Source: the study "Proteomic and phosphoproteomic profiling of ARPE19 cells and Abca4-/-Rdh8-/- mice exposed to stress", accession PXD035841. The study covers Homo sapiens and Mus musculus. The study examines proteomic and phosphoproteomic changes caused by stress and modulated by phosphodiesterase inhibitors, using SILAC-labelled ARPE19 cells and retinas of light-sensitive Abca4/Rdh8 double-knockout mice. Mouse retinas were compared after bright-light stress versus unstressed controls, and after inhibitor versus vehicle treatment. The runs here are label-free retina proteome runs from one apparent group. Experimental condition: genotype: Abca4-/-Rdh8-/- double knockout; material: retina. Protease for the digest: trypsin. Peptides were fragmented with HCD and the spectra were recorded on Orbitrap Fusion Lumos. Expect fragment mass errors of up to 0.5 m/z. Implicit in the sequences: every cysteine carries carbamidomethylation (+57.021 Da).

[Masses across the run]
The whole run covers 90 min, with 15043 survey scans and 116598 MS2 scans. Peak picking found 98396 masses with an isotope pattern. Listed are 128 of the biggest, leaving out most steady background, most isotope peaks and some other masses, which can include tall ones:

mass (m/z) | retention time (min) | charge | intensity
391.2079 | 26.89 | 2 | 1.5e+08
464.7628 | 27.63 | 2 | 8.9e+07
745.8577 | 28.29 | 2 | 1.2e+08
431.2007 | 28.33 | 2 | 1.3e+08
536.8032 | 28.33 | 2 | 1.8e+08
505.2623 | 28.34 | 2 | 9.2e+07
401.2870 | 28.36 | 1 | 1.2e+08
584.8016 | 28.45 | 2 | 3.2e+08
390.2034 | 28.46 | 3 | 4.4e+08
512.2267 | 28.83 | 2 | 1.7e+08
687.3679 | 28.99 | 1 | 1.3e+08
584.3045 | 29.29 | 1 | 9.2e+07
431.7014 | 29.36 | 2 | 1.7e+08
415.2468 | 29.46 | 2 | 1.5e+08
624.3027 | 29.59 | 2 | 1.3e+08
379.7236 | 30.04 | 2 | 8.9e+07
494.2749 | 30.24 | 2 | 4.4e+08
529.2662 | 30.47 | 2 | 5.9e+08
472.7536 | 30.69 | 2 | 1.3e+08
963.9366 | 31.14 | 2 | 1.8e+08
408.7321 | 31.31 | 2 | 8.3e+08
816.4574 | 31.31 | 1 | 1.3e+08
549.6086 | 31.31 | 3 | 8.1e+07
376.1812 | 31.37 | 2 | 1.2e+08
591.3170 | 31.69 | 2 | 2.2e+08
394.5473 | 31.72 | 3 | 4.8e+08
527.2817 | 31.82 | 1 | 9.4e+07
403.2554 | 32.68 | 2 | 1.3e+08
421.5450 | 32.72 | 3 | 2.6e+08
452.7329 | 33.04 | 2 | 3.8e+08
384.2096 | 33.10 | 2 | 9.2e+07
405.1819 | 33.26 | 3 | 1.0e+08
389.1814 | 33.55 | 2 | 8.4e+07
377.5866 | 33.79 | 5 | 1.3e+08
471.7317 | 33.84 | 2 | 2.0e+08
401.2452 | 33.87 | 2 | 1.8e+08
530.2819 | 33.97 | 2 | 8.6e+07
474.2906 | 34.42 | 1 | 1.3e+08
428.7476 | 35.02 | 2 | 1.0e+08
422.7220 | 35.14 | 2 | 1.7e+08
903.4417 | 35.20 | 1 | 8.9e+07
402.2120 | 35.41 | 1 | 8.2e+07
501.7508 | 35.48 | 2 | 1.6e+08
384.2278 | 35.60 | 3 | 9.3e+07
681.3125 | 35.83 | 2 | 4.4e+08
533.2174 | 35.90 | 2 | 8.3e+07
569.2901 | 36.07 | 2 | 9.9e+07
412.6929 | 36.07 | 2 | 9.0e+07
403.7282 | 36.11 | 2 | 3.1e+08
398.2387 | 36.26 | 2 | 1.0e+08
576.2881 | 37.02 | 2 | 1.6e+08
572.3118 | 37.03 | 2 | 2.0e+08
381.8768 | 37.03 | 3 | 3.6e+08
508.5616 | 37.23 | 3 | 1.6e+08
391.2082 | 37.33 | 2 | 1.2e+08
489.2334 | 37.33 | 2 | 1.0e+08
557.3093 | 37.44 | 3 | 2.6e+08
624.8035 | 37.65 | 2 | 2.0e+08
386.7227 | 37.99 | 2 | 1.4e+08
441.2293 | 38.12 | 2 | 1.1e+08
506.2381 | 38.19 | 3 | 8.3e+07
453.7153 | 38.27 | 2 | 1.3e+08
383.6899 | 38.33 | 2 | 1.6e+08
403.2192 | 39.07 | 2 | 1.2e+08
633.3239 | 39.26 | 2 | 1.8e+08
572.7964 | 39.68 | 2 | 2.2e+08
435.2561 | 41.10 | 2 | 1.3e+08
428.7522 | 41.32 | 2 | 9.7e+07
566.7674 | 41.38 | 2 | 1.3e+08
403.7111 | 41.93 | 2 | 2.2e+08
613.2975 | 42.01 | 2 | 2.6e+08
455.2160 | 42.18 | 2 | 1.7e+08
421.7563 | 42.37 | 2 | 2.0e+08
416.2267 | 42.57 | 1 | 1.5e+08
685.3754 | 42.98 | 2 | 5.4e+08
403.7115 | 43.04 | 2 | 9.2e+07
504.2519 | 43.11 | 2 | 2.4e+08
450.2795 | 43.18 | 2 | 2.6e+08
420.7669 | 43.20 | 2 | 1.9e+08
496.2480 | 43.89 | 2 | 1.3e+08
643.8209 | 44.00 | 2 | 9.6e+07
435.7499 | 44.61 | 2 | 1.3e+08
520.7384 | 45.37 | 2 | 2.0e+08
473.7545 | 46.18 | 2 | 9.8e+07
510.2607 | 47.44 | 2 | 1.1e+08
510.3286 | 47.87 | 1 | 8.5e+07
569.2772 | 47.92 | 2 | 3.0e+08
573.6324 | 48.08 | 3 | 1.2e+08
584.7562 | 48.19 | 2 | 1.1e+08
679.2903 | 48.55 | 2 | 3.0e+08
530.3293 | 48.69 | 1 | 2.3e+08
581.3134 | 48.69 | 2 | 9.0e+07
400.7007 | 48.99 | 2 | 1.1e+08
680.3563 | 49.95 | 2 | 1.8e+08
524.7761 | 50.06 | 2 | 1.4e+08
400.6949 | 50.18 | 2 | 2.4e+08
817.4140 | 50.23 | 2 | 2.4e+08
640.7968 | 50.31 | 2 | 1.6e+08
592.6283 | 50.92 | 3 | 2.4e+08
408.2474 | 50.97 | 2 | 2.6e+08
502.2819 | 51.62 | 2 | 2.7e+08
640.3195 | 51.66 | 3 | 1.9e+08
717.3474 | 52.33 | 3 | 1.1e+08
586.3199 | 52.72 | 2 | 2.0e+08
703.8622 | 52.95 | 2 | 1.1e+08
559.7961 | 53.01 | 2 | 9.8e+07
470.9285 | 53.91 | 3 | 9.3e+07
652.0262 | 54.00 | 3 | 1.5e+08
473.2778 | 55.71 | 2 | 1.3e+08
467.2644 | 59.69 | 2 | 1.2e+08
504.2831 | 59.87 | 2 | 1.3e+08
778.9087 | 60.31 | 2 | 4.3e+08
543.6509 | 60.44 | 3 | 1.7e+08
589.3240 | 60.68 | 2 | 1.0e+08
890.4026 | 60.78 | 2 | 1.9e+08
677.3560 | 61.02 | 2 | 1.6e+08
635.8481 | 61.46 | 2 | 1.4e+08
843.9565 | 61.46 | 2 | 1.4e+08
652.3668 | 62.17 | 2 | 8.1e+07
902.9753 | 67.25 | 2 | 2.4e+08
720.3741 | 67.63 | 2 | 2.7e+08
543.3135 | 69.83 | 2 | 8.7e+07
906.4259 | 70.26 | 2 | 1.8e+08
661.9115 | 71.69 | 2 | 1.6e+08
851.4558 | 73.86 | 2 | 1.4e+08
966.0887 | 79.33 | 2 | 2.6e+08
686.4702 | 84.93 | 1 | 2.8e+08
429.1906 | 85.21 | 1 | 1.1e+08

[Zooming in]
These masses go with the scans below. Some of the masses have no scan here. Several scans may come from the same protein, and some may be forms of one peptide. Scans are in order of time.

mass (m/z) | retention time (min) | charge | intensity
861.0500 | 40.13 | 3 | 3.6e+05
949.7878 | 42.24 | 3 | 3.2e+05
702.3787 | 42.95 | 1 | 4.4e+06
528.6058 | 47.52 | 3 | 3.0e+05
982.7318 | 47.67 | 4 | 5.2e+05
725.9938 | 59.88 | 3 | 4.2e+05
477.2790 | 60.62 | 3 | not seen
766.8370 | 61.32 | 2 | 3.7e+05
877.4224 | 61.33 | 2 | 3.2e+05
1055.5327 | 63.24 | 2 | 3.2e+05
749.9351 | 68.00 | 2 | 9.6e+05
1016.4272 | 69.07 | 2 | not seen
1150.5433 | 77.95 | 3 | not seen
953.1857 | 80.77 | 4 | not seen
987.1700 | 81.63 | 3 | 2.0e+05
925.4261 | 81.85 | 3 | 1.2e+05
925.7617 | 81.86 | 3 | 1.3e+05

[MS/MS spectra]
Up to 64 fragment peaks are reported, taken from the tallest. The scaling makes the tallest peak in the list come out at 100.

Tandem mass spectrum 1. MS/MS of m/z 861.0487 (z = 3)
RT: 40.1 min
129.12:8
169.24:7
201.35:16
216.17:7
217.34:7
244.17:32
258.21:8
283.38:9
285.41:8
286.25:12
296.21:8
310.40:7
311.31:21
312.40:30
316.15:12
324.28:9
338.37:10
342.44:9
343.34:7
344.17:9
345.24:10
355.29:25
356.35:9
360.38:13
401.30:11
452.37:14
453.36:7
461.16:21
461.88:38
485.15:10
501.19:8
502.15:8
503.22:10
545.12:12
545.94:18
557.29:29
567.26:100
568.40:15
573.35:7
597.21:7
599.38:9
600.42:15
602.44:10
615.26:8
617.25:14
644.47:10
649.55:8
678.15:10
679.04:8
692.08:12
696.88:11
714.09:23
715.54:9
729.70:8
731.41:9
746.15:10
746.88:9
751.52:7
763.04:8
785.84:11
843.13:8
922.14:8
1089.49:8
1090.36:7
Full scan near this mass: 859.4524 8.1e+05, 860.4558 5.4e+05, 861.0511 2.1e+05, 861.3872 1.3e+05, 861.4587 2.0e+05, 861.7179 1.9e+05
Sequence: SSQEAGGEEGSGATDQPAPQEPPEPK isolated at M+1
Confidence: 0.70
Competing matches: SSQEAGGEEGSGATDQPAPQ(+0.98)EPPEPK 0.10; SSQEAGGEEGSGATDQ(+0.98)PAPQEPPEPK 0.10
Assigned peaks, assuming the first: {"y1-18": 129.12, "y2": 244.17, "b5-18": 485.15, "b5": 503.22, "y5": 567.26, "y5 isotope": 568.40, "b7": 617.25, "b8 or b16^2": 746.15, "b17-18^2": 785.84, "y10": 1089.49}

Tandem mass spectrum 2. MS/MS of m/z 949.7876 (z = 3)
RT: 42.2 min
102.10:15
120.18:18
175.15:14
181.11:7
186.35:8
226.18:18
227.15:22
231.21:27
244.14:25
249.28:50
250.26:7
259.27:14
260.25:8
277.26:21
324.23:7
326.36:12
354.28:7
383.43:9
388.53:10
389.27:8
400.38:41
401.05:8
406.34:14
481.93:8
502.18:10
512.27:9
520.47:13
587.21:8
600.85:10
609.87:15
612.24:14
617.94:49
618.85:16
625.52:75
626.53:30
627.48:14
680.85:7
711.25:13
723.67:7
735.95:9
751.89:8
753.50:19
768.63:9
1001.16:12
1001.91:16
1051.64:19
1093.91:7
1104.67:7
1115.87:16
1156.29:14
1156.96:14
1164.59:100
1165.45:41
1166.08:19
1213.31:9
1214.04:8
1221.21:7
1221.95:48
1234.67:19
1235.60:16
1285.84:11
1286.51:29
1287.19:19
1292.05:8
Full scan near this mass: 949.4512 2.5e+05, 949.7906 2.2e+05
Sequence: EFENPEVPREEQQ(+0.98)PQQQQPQPQR
Confidence: 0.30
Competing matches: EFENPEVPREEQ(+0.98)QPQQQQPQPQR 0.25; EFENPEVPREEQQPQQ(+0.98)QQPQPQR 0.15; EFENPEVPREEQQPQQQ(+0.98)QPQPQR 0.10; none of these 0.20
Same sequence; the site is what is uncertain.
Assigned peaks, assuming the first: {"a1": 102.10, "F immonium": 120.18, "y1": 175.15, "a2": 249.28, "b2-18": 259.27, "b2": 277.26, "y3": 400.38, "b3": 406.34, "b4": 520.47, "y10^2": 617.94, "y5": 625.52, "y5 isotope": 626.53, "y6": 753.50, "y17^2": 1051.64, "y19^2": 1164.59, "y20^2": 1221.95, "y10": 1234.67, "y10 isotope": 1235.60, "y21^2": 1286.51}

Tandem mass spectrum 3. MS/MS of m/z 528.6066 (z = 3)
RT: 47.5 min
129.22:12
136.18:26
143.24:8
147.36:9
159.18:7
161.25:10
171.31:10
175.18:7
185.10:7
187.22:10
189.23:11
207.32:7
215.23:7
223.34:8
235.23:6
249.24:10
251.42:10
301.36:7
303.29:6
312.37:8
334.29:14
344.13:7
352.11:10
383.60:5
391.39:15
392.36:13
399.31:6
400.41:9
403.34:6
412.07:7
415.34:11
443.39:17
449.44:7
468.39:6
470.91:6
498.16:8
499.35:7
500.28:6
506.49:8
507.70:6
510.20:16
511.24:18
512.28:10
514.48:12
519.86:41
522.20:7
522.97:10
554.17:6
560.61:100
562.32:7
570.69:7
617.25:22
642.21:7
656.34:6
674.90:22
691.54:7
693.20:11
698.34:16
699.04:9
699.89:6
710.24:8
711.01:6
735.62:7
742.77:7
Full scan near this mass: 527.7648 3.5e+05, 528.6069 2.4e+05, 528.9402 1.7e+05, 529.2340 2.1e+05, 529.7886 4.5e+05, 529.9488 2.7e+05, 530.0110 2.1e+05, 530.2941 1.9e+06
Sequence: TSYLPSEIMLHHR
Confidence: 0.99
Competing matches: -
Assigned peaks: {"Y immonium": 136.18, "y1": 175.18, "b2": 189.23, "b3": 352.11, "y7^2": 468.39, "parent-18^3": 522.97, "y9^2": 560.61, "y10^2": 617.25, "y5": 693.20, "y11^2": 698.34}

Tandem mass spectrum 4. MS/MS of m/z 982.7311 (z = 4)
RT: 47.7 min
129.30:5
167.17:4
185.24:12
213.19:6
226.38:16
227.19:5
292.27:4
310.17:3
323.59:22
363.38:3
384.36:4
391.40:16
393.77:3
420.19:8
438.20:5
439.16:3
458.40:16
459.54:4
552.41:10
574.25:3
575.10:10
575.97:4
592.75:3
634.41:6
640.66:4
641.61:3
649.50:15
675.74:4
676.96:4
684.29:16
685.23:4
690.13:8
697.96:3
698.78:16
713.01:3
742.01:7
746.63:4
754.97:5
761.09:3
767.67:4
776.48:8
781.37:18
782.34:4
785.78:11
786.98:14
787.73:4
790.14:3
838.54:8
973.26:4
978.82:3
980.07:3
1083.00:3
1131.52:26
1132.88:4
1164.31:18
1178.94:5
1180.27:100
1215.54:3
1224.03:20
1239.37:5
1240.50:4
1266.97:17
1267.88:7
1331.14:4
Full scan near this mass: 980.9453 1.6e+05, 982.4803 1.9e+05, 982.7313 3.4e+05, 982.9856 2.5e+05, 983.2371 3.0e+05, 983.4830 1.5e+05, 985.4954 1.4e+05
Sequence: none found

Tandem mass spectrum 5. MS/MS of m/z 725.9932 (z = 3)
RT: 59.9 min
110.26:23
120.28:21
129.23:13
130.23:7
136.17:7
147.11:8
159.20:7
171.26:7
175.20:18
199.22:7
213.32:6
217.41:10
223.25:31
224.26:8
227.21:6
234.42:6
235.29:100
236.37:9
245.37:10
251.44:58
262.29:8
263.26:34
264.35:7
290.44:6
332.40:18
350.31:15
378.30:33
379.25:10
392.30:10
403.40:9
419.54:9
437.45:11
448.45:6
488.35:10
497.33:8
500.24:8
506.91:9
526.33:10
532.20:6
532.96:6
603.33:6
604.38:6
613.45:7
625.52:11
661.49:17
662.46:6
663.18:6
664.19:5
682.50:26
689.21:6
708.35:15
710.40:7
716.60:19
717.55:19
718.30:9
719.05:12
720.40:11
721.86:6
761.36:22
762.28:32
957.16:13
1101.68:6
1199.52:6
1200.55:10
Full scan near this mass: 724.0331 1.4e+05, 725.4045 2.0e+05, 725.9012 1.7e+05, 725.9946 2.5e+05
Sequence: DFDFESANAQFNKEEIDR isolated at M+1
Confidence: 0.85
Competing matches: none of these 0.15
Assigned peaks: {"F immonium": 120.28, "y1": 175.20, "a2": 235.29, "b2-18": 245.37, "b2": 263.26, "y2": 290.44, "a3": 350.31, "b3": 378.30, "b3 isotope": 379.25, "y3": 403.40, "a4": 497.33, "y10^2": 625.52, "y5": 661.49, "y5 isotope": 662.46, "y11^2": 682.50, "y12^2": 718.30, "y13^2": 761.36, "y16^2": 957.16}

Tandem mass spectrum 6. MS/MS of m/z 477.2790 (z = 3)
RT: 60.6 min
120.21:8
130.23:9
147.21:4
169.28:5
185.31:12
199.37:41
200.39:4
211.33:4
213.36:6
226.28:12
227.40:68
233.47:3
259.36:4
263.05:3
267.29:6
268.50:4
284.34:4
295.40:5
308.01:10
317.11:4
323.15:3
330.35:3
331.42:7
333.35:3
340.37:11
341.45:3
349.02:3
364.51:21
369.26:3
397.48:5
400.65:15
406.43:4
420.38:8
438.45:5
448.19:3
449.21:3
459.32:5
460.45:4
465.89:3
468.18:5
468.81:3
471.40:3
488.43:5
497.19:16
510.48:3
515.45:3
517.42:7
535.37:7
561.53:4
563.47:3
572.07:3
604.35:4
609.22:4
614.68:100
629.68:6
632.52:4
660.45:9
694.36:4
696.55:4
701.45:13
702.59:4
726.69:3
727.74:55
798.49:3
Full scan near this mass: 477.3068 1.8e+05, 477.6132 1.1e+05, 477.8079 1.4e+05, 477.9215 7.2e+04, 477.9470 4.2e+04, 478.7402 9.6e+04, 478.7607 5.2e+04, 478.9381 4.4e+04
Sequence: VLPQPPPPSLAWK
Confidence: 0.99
Competing matches: -
Assigned peaks: {"y1-17": 130.23, "y1": 147.21, "a2": 185.31, "b2": 213.36, "b6-18^2": 308.01, "y2": 333.35, "b4-18": 420.38, "b4": 438.45, "y9^2": 497.19, "b5": 535.37, "y5": 604.35, "b6": 632.52, "y6": 701.45, "y6 isotope": 702.59, "y7": 798.49}

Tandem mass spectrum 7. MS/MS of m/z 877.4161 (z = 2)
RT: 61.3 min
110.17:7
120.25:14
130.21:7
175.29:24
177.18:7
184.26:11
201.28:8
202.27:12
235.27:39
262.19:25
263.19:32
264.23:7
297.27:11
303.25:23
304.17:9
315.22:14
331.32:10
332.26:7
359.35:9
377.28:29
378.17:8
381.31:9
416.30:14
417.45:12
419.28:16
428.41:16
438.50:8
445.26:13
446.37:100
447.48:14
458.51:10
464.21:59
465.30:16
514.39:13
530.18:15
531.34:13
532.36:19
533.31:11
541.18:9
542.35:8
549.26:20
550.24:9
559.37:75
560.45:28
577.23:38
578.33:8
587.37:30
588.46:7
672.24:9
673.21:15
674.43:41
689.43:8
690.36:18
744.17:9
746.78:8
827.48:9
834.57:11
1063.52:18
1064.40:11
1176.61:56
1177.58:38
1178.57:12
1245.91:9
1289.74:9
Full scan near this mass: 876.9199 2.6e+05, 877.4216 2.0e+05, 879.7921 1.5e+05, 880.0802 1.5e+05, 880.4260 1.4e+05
Sequence: DFNSIIQTCSGNIQR isolated at M+1
Confidence: 0.85
Competing matches: DFNSIIQ(+0.98)TCSGNIQR 0.05
The extra dalton could be deamidation or an isotope peak.
Assigned peaks, assuming the first: {"F immonium": 120.25, "y1": 175.29, "a2": 235.27, "b2": 263.19, "y2": 303.25, "b3": 377.28, "b3 isotope": 378.17, "y3": 416.30, "b4": 464.21, "b4 isotope": 465.30, "y9^2": 532.36, "a5": 549.26, "b5-18": 559.37, "b5-18 isotope": 560.45, "b5": 577.23, "b5 isotope": 578.33, "y5": 587.37, "y5 isotope": 588.46, "y6": 674.43, "b6": 690.36, "y7": 834.57, "y9": 1063.52, "y9 isotope": 1064.40, "y10": 1176.61, "y10 isotope": 1177.58, "y11": 1289.74}

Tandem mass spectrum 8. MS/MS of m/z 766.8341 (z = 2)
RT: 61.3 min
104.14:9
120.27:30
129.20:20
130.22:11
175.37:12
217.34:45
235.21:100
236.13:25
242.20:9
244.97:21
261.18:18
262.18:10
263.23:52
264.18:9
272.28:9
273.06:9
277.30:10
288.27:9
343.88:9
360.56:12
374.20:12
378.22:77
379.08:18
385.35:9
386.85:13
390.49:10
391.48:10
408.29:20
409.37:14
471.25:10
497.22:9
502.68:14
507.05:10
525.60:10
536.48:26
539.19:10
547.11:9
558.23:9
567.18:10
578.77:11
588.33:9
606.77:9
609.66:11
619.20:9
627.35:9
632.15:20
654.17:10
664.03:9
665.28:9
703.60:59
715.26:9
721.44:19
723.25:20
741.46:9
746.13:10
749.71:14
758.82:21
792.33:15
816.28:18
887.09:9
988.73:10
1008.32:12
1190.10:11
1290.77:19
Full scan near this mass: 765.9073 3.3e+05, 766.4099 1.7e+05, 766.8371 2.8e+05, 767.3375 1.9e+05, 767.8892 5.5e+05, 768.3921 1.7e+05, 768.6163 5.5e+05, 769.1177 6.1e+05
Sequence: DFDFESANAQFNK
Confidence: 0.99
Competing matches: -
Assigned peaks: {"F immonium": 120.27, "y1-18": 129.20, "a2": 235.21, "y2": 261.18, "b2": 263.23, "b3": 378.22, "b3 isotope": 379.08, "y3": 408.29, "a4": 497.22, "y4": 536.48, "b5": 654.17, "y6": 721.44, "b6-18": 723.25, "b6": 741.46, "y7": 792.33}

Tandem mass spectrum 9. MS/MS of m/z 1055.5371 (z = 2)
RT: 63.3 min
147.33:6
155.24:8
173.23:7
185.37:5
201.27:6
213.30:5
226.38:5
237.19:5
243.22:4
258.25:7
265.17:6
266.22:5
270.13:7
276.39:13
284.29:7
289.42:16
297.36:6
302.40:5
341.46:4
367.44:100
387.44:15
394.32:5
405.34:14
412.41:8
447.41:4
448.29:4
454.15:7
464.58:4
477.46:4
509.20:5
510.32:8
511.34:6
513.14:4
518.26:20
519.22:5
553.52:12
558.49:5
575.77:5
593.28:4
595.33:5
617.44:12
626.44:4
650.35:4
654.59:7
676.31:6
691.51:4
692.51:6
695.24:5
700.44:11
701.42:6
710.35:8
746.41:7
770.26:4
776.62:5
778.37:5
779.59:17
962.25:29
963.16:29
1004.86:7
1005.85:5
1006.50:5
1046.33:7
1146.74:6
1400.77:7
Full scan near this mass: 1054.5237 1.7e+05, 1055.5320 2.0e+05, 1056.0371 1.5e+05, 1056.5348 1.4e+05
Sequence: VSPGPDPGEQTLSVEVLEEK
Confidence: 0.99
Competing matches: -
Assigned peaks: {"y1": 147.33, "y2-18": 258.25, "y2": 276.39, "b3": 284.29, "b4": 341.46, "y3-18": 387.44, "y3": 405.34, "y4": 518.26, "y4 isotope": 519.22, "b6": 553.52, "y5": 617.44, "b7": 650.35, "y6": 746.41, "y14^2": 779.59, "y10": 1146.74}

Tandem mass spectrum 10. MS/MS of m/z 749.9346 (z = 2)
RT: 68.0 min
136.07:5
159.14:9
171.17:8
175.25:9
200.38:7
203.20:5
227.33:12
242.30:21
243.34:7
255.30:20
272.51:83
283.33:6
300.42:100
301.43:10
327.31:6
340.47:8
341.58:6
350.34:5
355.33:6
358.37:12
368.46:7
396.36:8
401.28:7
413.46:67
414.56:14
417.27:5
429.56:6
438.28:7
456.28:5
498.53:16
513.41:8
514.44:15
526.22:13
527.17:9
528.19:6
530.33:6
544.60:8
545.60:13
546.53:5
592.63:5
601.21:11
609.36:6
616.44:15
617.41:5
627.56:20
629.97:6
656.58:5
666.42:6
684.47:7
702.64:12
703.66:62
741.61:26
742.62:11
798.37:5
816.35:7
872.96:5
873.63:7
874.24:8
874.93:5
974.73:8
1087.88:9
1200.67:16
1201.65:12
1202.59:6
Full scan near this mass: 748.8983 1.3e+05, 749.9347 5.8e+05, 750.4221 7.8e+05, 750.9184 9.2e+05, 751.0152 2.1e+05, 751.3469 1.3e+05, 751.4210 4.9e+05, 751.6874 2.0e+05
Sequence: WLLLVGISAQQNR isolated at M+1
Confidence: 0.99
Competing matches: -
Assigned peaks: {"y1": 175.25, "a2": 272.51, "b2": 300.42, "b3": 413.46, "b3 isotope": 414.56, "y3": 417.27, "a4": 498.53, "y4": 545.60, "y4 isotope": 546.53, "y5": 616.44, "y5 isotope": 617.41, "y12^2": 656.58, "y6": 703.66, "y8": 873.63}

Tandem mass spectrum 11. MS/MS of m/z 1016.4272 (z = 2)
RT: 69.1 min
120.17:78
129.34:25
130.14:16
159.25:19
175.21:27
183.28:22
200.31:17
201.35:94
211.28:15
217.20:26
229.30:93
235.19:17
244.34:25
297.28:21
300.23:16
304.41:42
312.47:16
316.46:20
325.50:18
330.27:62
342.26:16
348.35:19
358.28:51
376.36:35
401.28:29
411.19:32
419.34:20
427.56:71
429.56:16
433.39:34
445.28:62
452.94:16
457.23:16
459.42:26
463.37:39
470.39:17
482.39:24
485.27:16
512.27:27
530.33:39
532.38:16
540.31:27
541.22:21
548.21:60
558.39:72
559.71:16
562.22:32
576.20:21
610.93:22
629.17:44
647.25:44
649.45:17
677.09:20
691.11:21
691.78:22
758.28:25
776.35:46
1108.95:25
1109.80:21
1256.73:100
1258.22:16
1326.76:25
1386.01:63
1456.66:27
Sequence: EVFSLAEFCEEEEEER
Confidence: 0.99
Competing matches: -
Assigned peaks: {"F immonium": 120.17, "y1": 175.21, "a2": 201.35, "b2-18": 211.28, "b2": 229.30, "y2": 304.41, "a3": 348.35, "b3-18": 358.28, "b3": 376.36, "y3": 433.39, "b4-18": 445.28, "b4": 463.37, "b5-18": 558.39, "y4": 562.22, "y9^2": 629.17, "b6": 647.25, "b7": 776.35, "y9": 1256.73, "y10": 1386.01, "y11": 1456.66}

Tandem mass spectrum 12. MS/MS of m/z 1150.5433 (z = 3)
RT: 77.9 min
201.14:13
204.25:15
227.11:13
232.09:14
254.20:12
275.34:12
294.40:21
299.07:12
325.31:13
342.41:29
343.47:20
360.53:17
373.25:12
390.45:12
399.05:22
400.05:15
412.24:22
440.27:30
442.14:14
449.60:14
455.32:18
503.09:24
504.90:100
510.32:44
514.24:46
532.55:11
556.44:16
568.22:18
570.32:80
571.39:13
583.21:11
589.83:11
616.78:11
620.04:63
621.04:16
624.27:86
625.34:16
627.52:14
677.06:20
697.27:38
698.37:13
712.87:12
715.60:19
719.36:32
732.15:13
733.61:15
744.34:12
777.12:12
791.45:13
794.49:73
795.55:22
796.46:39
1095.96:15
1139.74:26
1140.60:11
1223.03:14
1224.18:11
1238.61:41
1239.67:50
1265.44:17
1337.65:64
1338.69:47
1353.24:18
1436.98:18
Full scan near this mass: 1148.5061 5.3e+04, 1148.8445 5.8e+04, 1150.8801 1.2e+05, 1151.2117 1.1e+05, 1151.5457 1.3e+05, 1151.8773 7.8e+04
Sequence: NRAPEEVTELVLDNCLCVN(+0.98)GEIEGLNDTFK
Confidence: 0.85
Competing matches: none of these 0.15
Assigned peaks: {"b2-17": 254.20, "y2": 294.40, "b3-17": 325.31, "b3": 342.41, "b7^2": 399.05, "b8^2": 449.60, "y4": 510.32, "b9^2": 514.24, "b5": 568.22, "b10^2": 570.32, "b11^2": 620.04, "y5": 624.27, "y5 isotope": 625.34, "b6": 697.27, "b6 isotope": 698.37, "y7": 794.49, "y7 isotope": 795.55, "b7": 796.46, "b10": 1139.74, "b10 isotope": 1140.60, "b11": 1238.61, "y12": 1337.65, "y12 isotope": 1338.69, "y13": 1436.98}

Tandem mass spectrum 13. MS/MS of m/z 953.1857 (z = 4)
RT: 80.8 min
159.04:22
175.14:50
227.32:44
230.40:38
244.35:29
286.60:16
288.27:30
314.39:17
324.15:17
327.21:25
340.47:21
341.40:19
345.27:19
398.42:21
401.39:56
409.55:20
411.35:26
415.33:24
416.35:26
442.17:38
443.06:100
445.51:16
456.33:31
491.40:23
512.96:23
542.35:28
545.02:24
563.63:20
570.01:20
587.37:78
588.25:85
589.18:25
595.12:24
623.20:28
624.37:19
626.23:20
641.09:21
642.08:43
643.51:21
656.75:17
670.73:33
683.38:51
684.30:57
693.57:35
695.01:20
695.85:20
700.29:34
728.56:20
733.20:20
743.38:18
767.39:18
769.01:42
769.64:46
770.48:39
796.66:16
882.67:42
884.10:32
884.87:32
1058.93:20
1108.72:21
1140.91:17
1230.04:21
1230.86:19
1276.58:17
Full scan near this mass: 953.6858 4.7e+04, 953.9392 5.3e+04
Sequence: DPDQGGAQIPEPCGTGDPGSAEASGTQDTEPSLWLLR
Confidence: 0.90
Competing matches: -
Assigned peaks: {"W immonium": 159.04, "y1": 175.14, "y2": 288.27, "y3": 401.39, "y7^2": 443.06, "b4": 456.33, "y4": 587.37, "y5": 700.29, "b9": 882.67, "y7": 884.87, "b11": 1108.72}

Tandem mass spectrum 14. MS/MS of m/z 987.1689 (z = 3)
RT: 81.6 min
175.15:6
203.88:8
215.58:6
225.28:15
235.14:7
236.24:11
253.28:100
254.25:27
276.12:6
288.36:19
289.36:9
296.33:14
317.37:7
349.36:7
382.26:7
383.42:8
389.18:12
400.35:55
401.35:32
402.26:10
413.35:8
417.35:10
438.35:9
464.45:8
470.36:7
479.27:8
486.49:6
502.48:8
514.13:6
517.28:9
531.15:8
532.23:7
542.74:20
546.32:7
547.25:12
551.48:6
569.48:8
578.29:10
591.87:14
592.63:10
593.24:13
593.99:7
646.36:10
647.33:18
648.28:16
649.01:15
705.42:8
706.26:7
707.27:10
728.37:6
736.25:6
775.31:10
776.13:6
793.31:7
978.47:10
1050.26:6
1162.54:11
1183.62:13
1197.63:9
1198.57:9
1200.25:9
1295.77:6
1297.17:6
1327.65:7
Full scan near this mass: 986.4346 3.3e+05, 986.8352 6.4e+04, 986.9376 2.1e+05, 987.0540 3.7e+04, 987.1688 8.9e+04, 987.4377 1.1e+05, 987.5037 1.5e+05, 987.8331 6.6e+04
Sequence: LGRPSLSSEVGVIICDISNPASLDEMAK isolated at M+1
Confidence: 0.35
Competing matches: none of these 0.65
Assigned peaks: {"y3^2": 175.15, "y3": 349.36, "b9^2": 464.45, "b11^2": 542.74, "b12^2": 591.87, "y5": 593.24, "y7": 793.31, "y11": 1162.54, "b23^2": 1183.62, "b13": 1295.77}

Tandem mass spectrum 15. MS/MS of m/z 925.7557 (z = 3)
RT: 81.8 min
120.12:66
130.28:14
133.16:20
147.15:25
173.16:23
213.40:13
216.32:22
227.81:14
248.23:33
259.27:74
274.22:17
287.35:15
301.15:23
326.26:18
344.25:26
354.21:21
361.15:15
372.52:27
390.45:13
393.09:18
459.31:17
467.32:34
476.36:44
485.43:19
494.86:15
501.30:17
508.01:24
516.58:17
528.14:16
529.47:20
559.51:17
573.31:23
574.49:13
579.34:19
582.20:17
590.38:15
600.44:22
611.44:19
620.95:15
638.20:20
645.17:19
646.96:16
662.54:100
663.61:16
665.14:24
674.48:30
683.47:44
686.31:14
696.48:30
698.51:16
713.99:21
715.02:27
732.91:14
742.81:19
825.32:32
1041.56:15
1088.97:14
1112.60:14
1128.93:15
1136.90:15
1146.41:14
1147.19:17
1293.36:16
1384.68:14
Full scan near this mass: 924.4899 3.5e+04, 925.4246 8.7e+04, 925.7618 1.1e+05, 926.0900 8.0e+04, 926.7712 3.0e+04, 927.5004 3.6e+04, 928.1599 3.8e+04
Sequence: EEILDNWNMFVGSQATN(+0.98)YGEDLTK
Confidence: 0.95
Competing matches: -
Assigned peaks: {"F immonium": 120.12, "b2^2 or y1-17": 130.28, "y1": 147.15, "y2": 248.23, "b2": 259.27, "a3 or y3-17": 344.25, "b3-18": 354.21, "y3": 361.15, "y4-17": 459.31, "b4-18": 467.32, "y4": 476.36, "b4": 485.43, "b5": 600.44, "y11^2": 620.95, "y6": 662.54, "y6 isotope": 663.61, "b6-18 or b11^2": 696.48, "y14^2": 742.81, "y7": 825.32, "y9": 1041.56, "y19^2": 1088.97, "y10": 1112.60, "y20^2": 1146.41, "y13": 1384.68}

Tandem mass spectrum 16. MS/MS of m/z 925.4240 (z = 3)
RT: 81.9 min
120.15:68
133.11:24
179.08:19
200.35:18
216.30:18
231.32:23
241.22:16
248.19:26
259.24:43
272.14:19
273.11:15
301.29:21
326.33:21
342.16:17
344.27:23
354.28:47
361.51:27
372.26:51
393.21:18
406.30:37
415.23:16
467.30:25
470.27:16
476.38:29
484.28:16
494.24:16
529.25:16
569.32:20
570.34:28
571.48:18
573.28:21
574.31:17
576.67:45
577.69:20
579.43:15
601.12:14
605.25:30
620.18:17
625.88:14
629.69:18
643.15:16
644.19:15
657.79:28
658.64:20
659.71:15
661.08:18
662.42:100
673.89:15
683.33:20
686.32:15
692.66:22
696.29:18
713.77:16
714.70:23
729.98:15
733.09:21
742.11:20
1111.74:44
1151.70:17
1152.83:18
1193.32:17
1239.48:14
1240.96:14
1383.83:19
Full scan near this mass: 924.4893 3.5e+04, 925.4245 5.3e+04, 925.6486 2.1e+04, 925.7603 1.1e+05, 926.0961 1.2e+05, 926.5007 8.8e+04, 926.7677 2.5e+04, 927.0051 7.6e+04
Compared with scan 15, the neutral mass is about 1.00 Da lighter. Shared peaks include scan 15's b2, y2, y3, y4 and y6.
Sequence: EEILDNWNMFVGSQATNYGEDLTK
Confidence: 0.99
Competing matches: -
Assigned peaks: {"F immonium": 120.15, "y2-17 or a2": 231.32, "b2-18": 241.22, "y2": 248.19, "b2": 259.24, "a3 or y3-17": 344.27, "b3-18": 354.28, "y3": 361.51, "b3": 372.26, "b4-18": 467.30, "y4": 476.38, "y5": 605.25, "y6": 662.42, "y13^2": 692.66, "y14-18^2": 733.09, "y14^2": 742.11, "y10": 1111.74, "y21-18^2": 1193.32, "y11": 1239.48, "y13": 1383.83}

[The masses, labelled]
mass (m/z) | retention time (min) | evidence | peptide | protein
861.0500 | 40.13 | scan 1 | SSQEAGGEEGSGATDQPAPQEPPEPK isolated at M+1 (modification uncertain) | Cngb1
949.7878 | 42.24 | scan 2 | EFENPEVPREEQQ(+0.98)PQQQQPQPQR (site uncertain) | Rad21
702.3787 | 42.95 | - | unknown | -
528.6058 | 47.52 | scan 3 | TSYLPSEIMLHHR | Kcnj13
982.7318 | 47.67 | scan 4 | unknown | -
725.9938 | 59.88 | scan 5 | DFDFESANAQFNKEEIDR isolated at M+1 | Lsm14a
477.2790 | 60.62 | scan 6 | VLPQPPPPSLAWK | Cngb1
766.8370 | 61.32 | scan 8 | DFDFESANAQFNK | Lsm14a
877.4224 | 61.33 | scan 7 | DFNSIIQTCSGNIQR isolated at M+1 | Stx12
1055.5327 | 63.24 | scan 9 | VSPGPDPGEQTLSVEVLEEK | Cngb1
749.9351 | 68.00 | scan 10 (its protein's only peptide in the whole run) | WLLLVGISAQQNR isolated at M+1 | CLTCL1 (rests on one peptide)
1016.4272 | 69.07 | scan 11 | EVFSLAEFCEEEEEER | Fam114a2
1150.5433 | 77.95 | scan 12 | NRAPEEVTELVLDNCLCVN(+0.98)GEIEGLNDTFK | Anp32e
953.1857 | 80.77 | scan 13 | DPDQGGAQIPEPCGTGDPGSAEASGTQDTEPSLWLLR | Cngb1
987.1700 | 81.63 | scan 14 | LGRPSLSSEVGVIICDISNPASLDEMAK isolated at M+1 (only a guess) | Sccpdh, if the peptide is right
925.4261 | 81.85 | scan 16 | EEILDNWNMFVGSQATNYGEDLTK | Rcn1
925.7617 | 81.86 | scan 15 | EEILDNWNMFVGSQATN(+0.98)YGEDLTK | Rcn1

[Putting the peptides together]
- Scans 1, 6, 9 and 13: 4 peptides of Cyclic nucleotide-gated channel beta-1 (Cngb1, E1AZ71). These scans cover residues 164-200, 209-221, 1233-1258 and 1301-1320 of its 1325 residues.
- Scans 5 and 8: 2 peptides of Protein LSM14 homolog A (Lsm14a, Q8K2F8). These scans cover residues 294-311 of its 462 residues.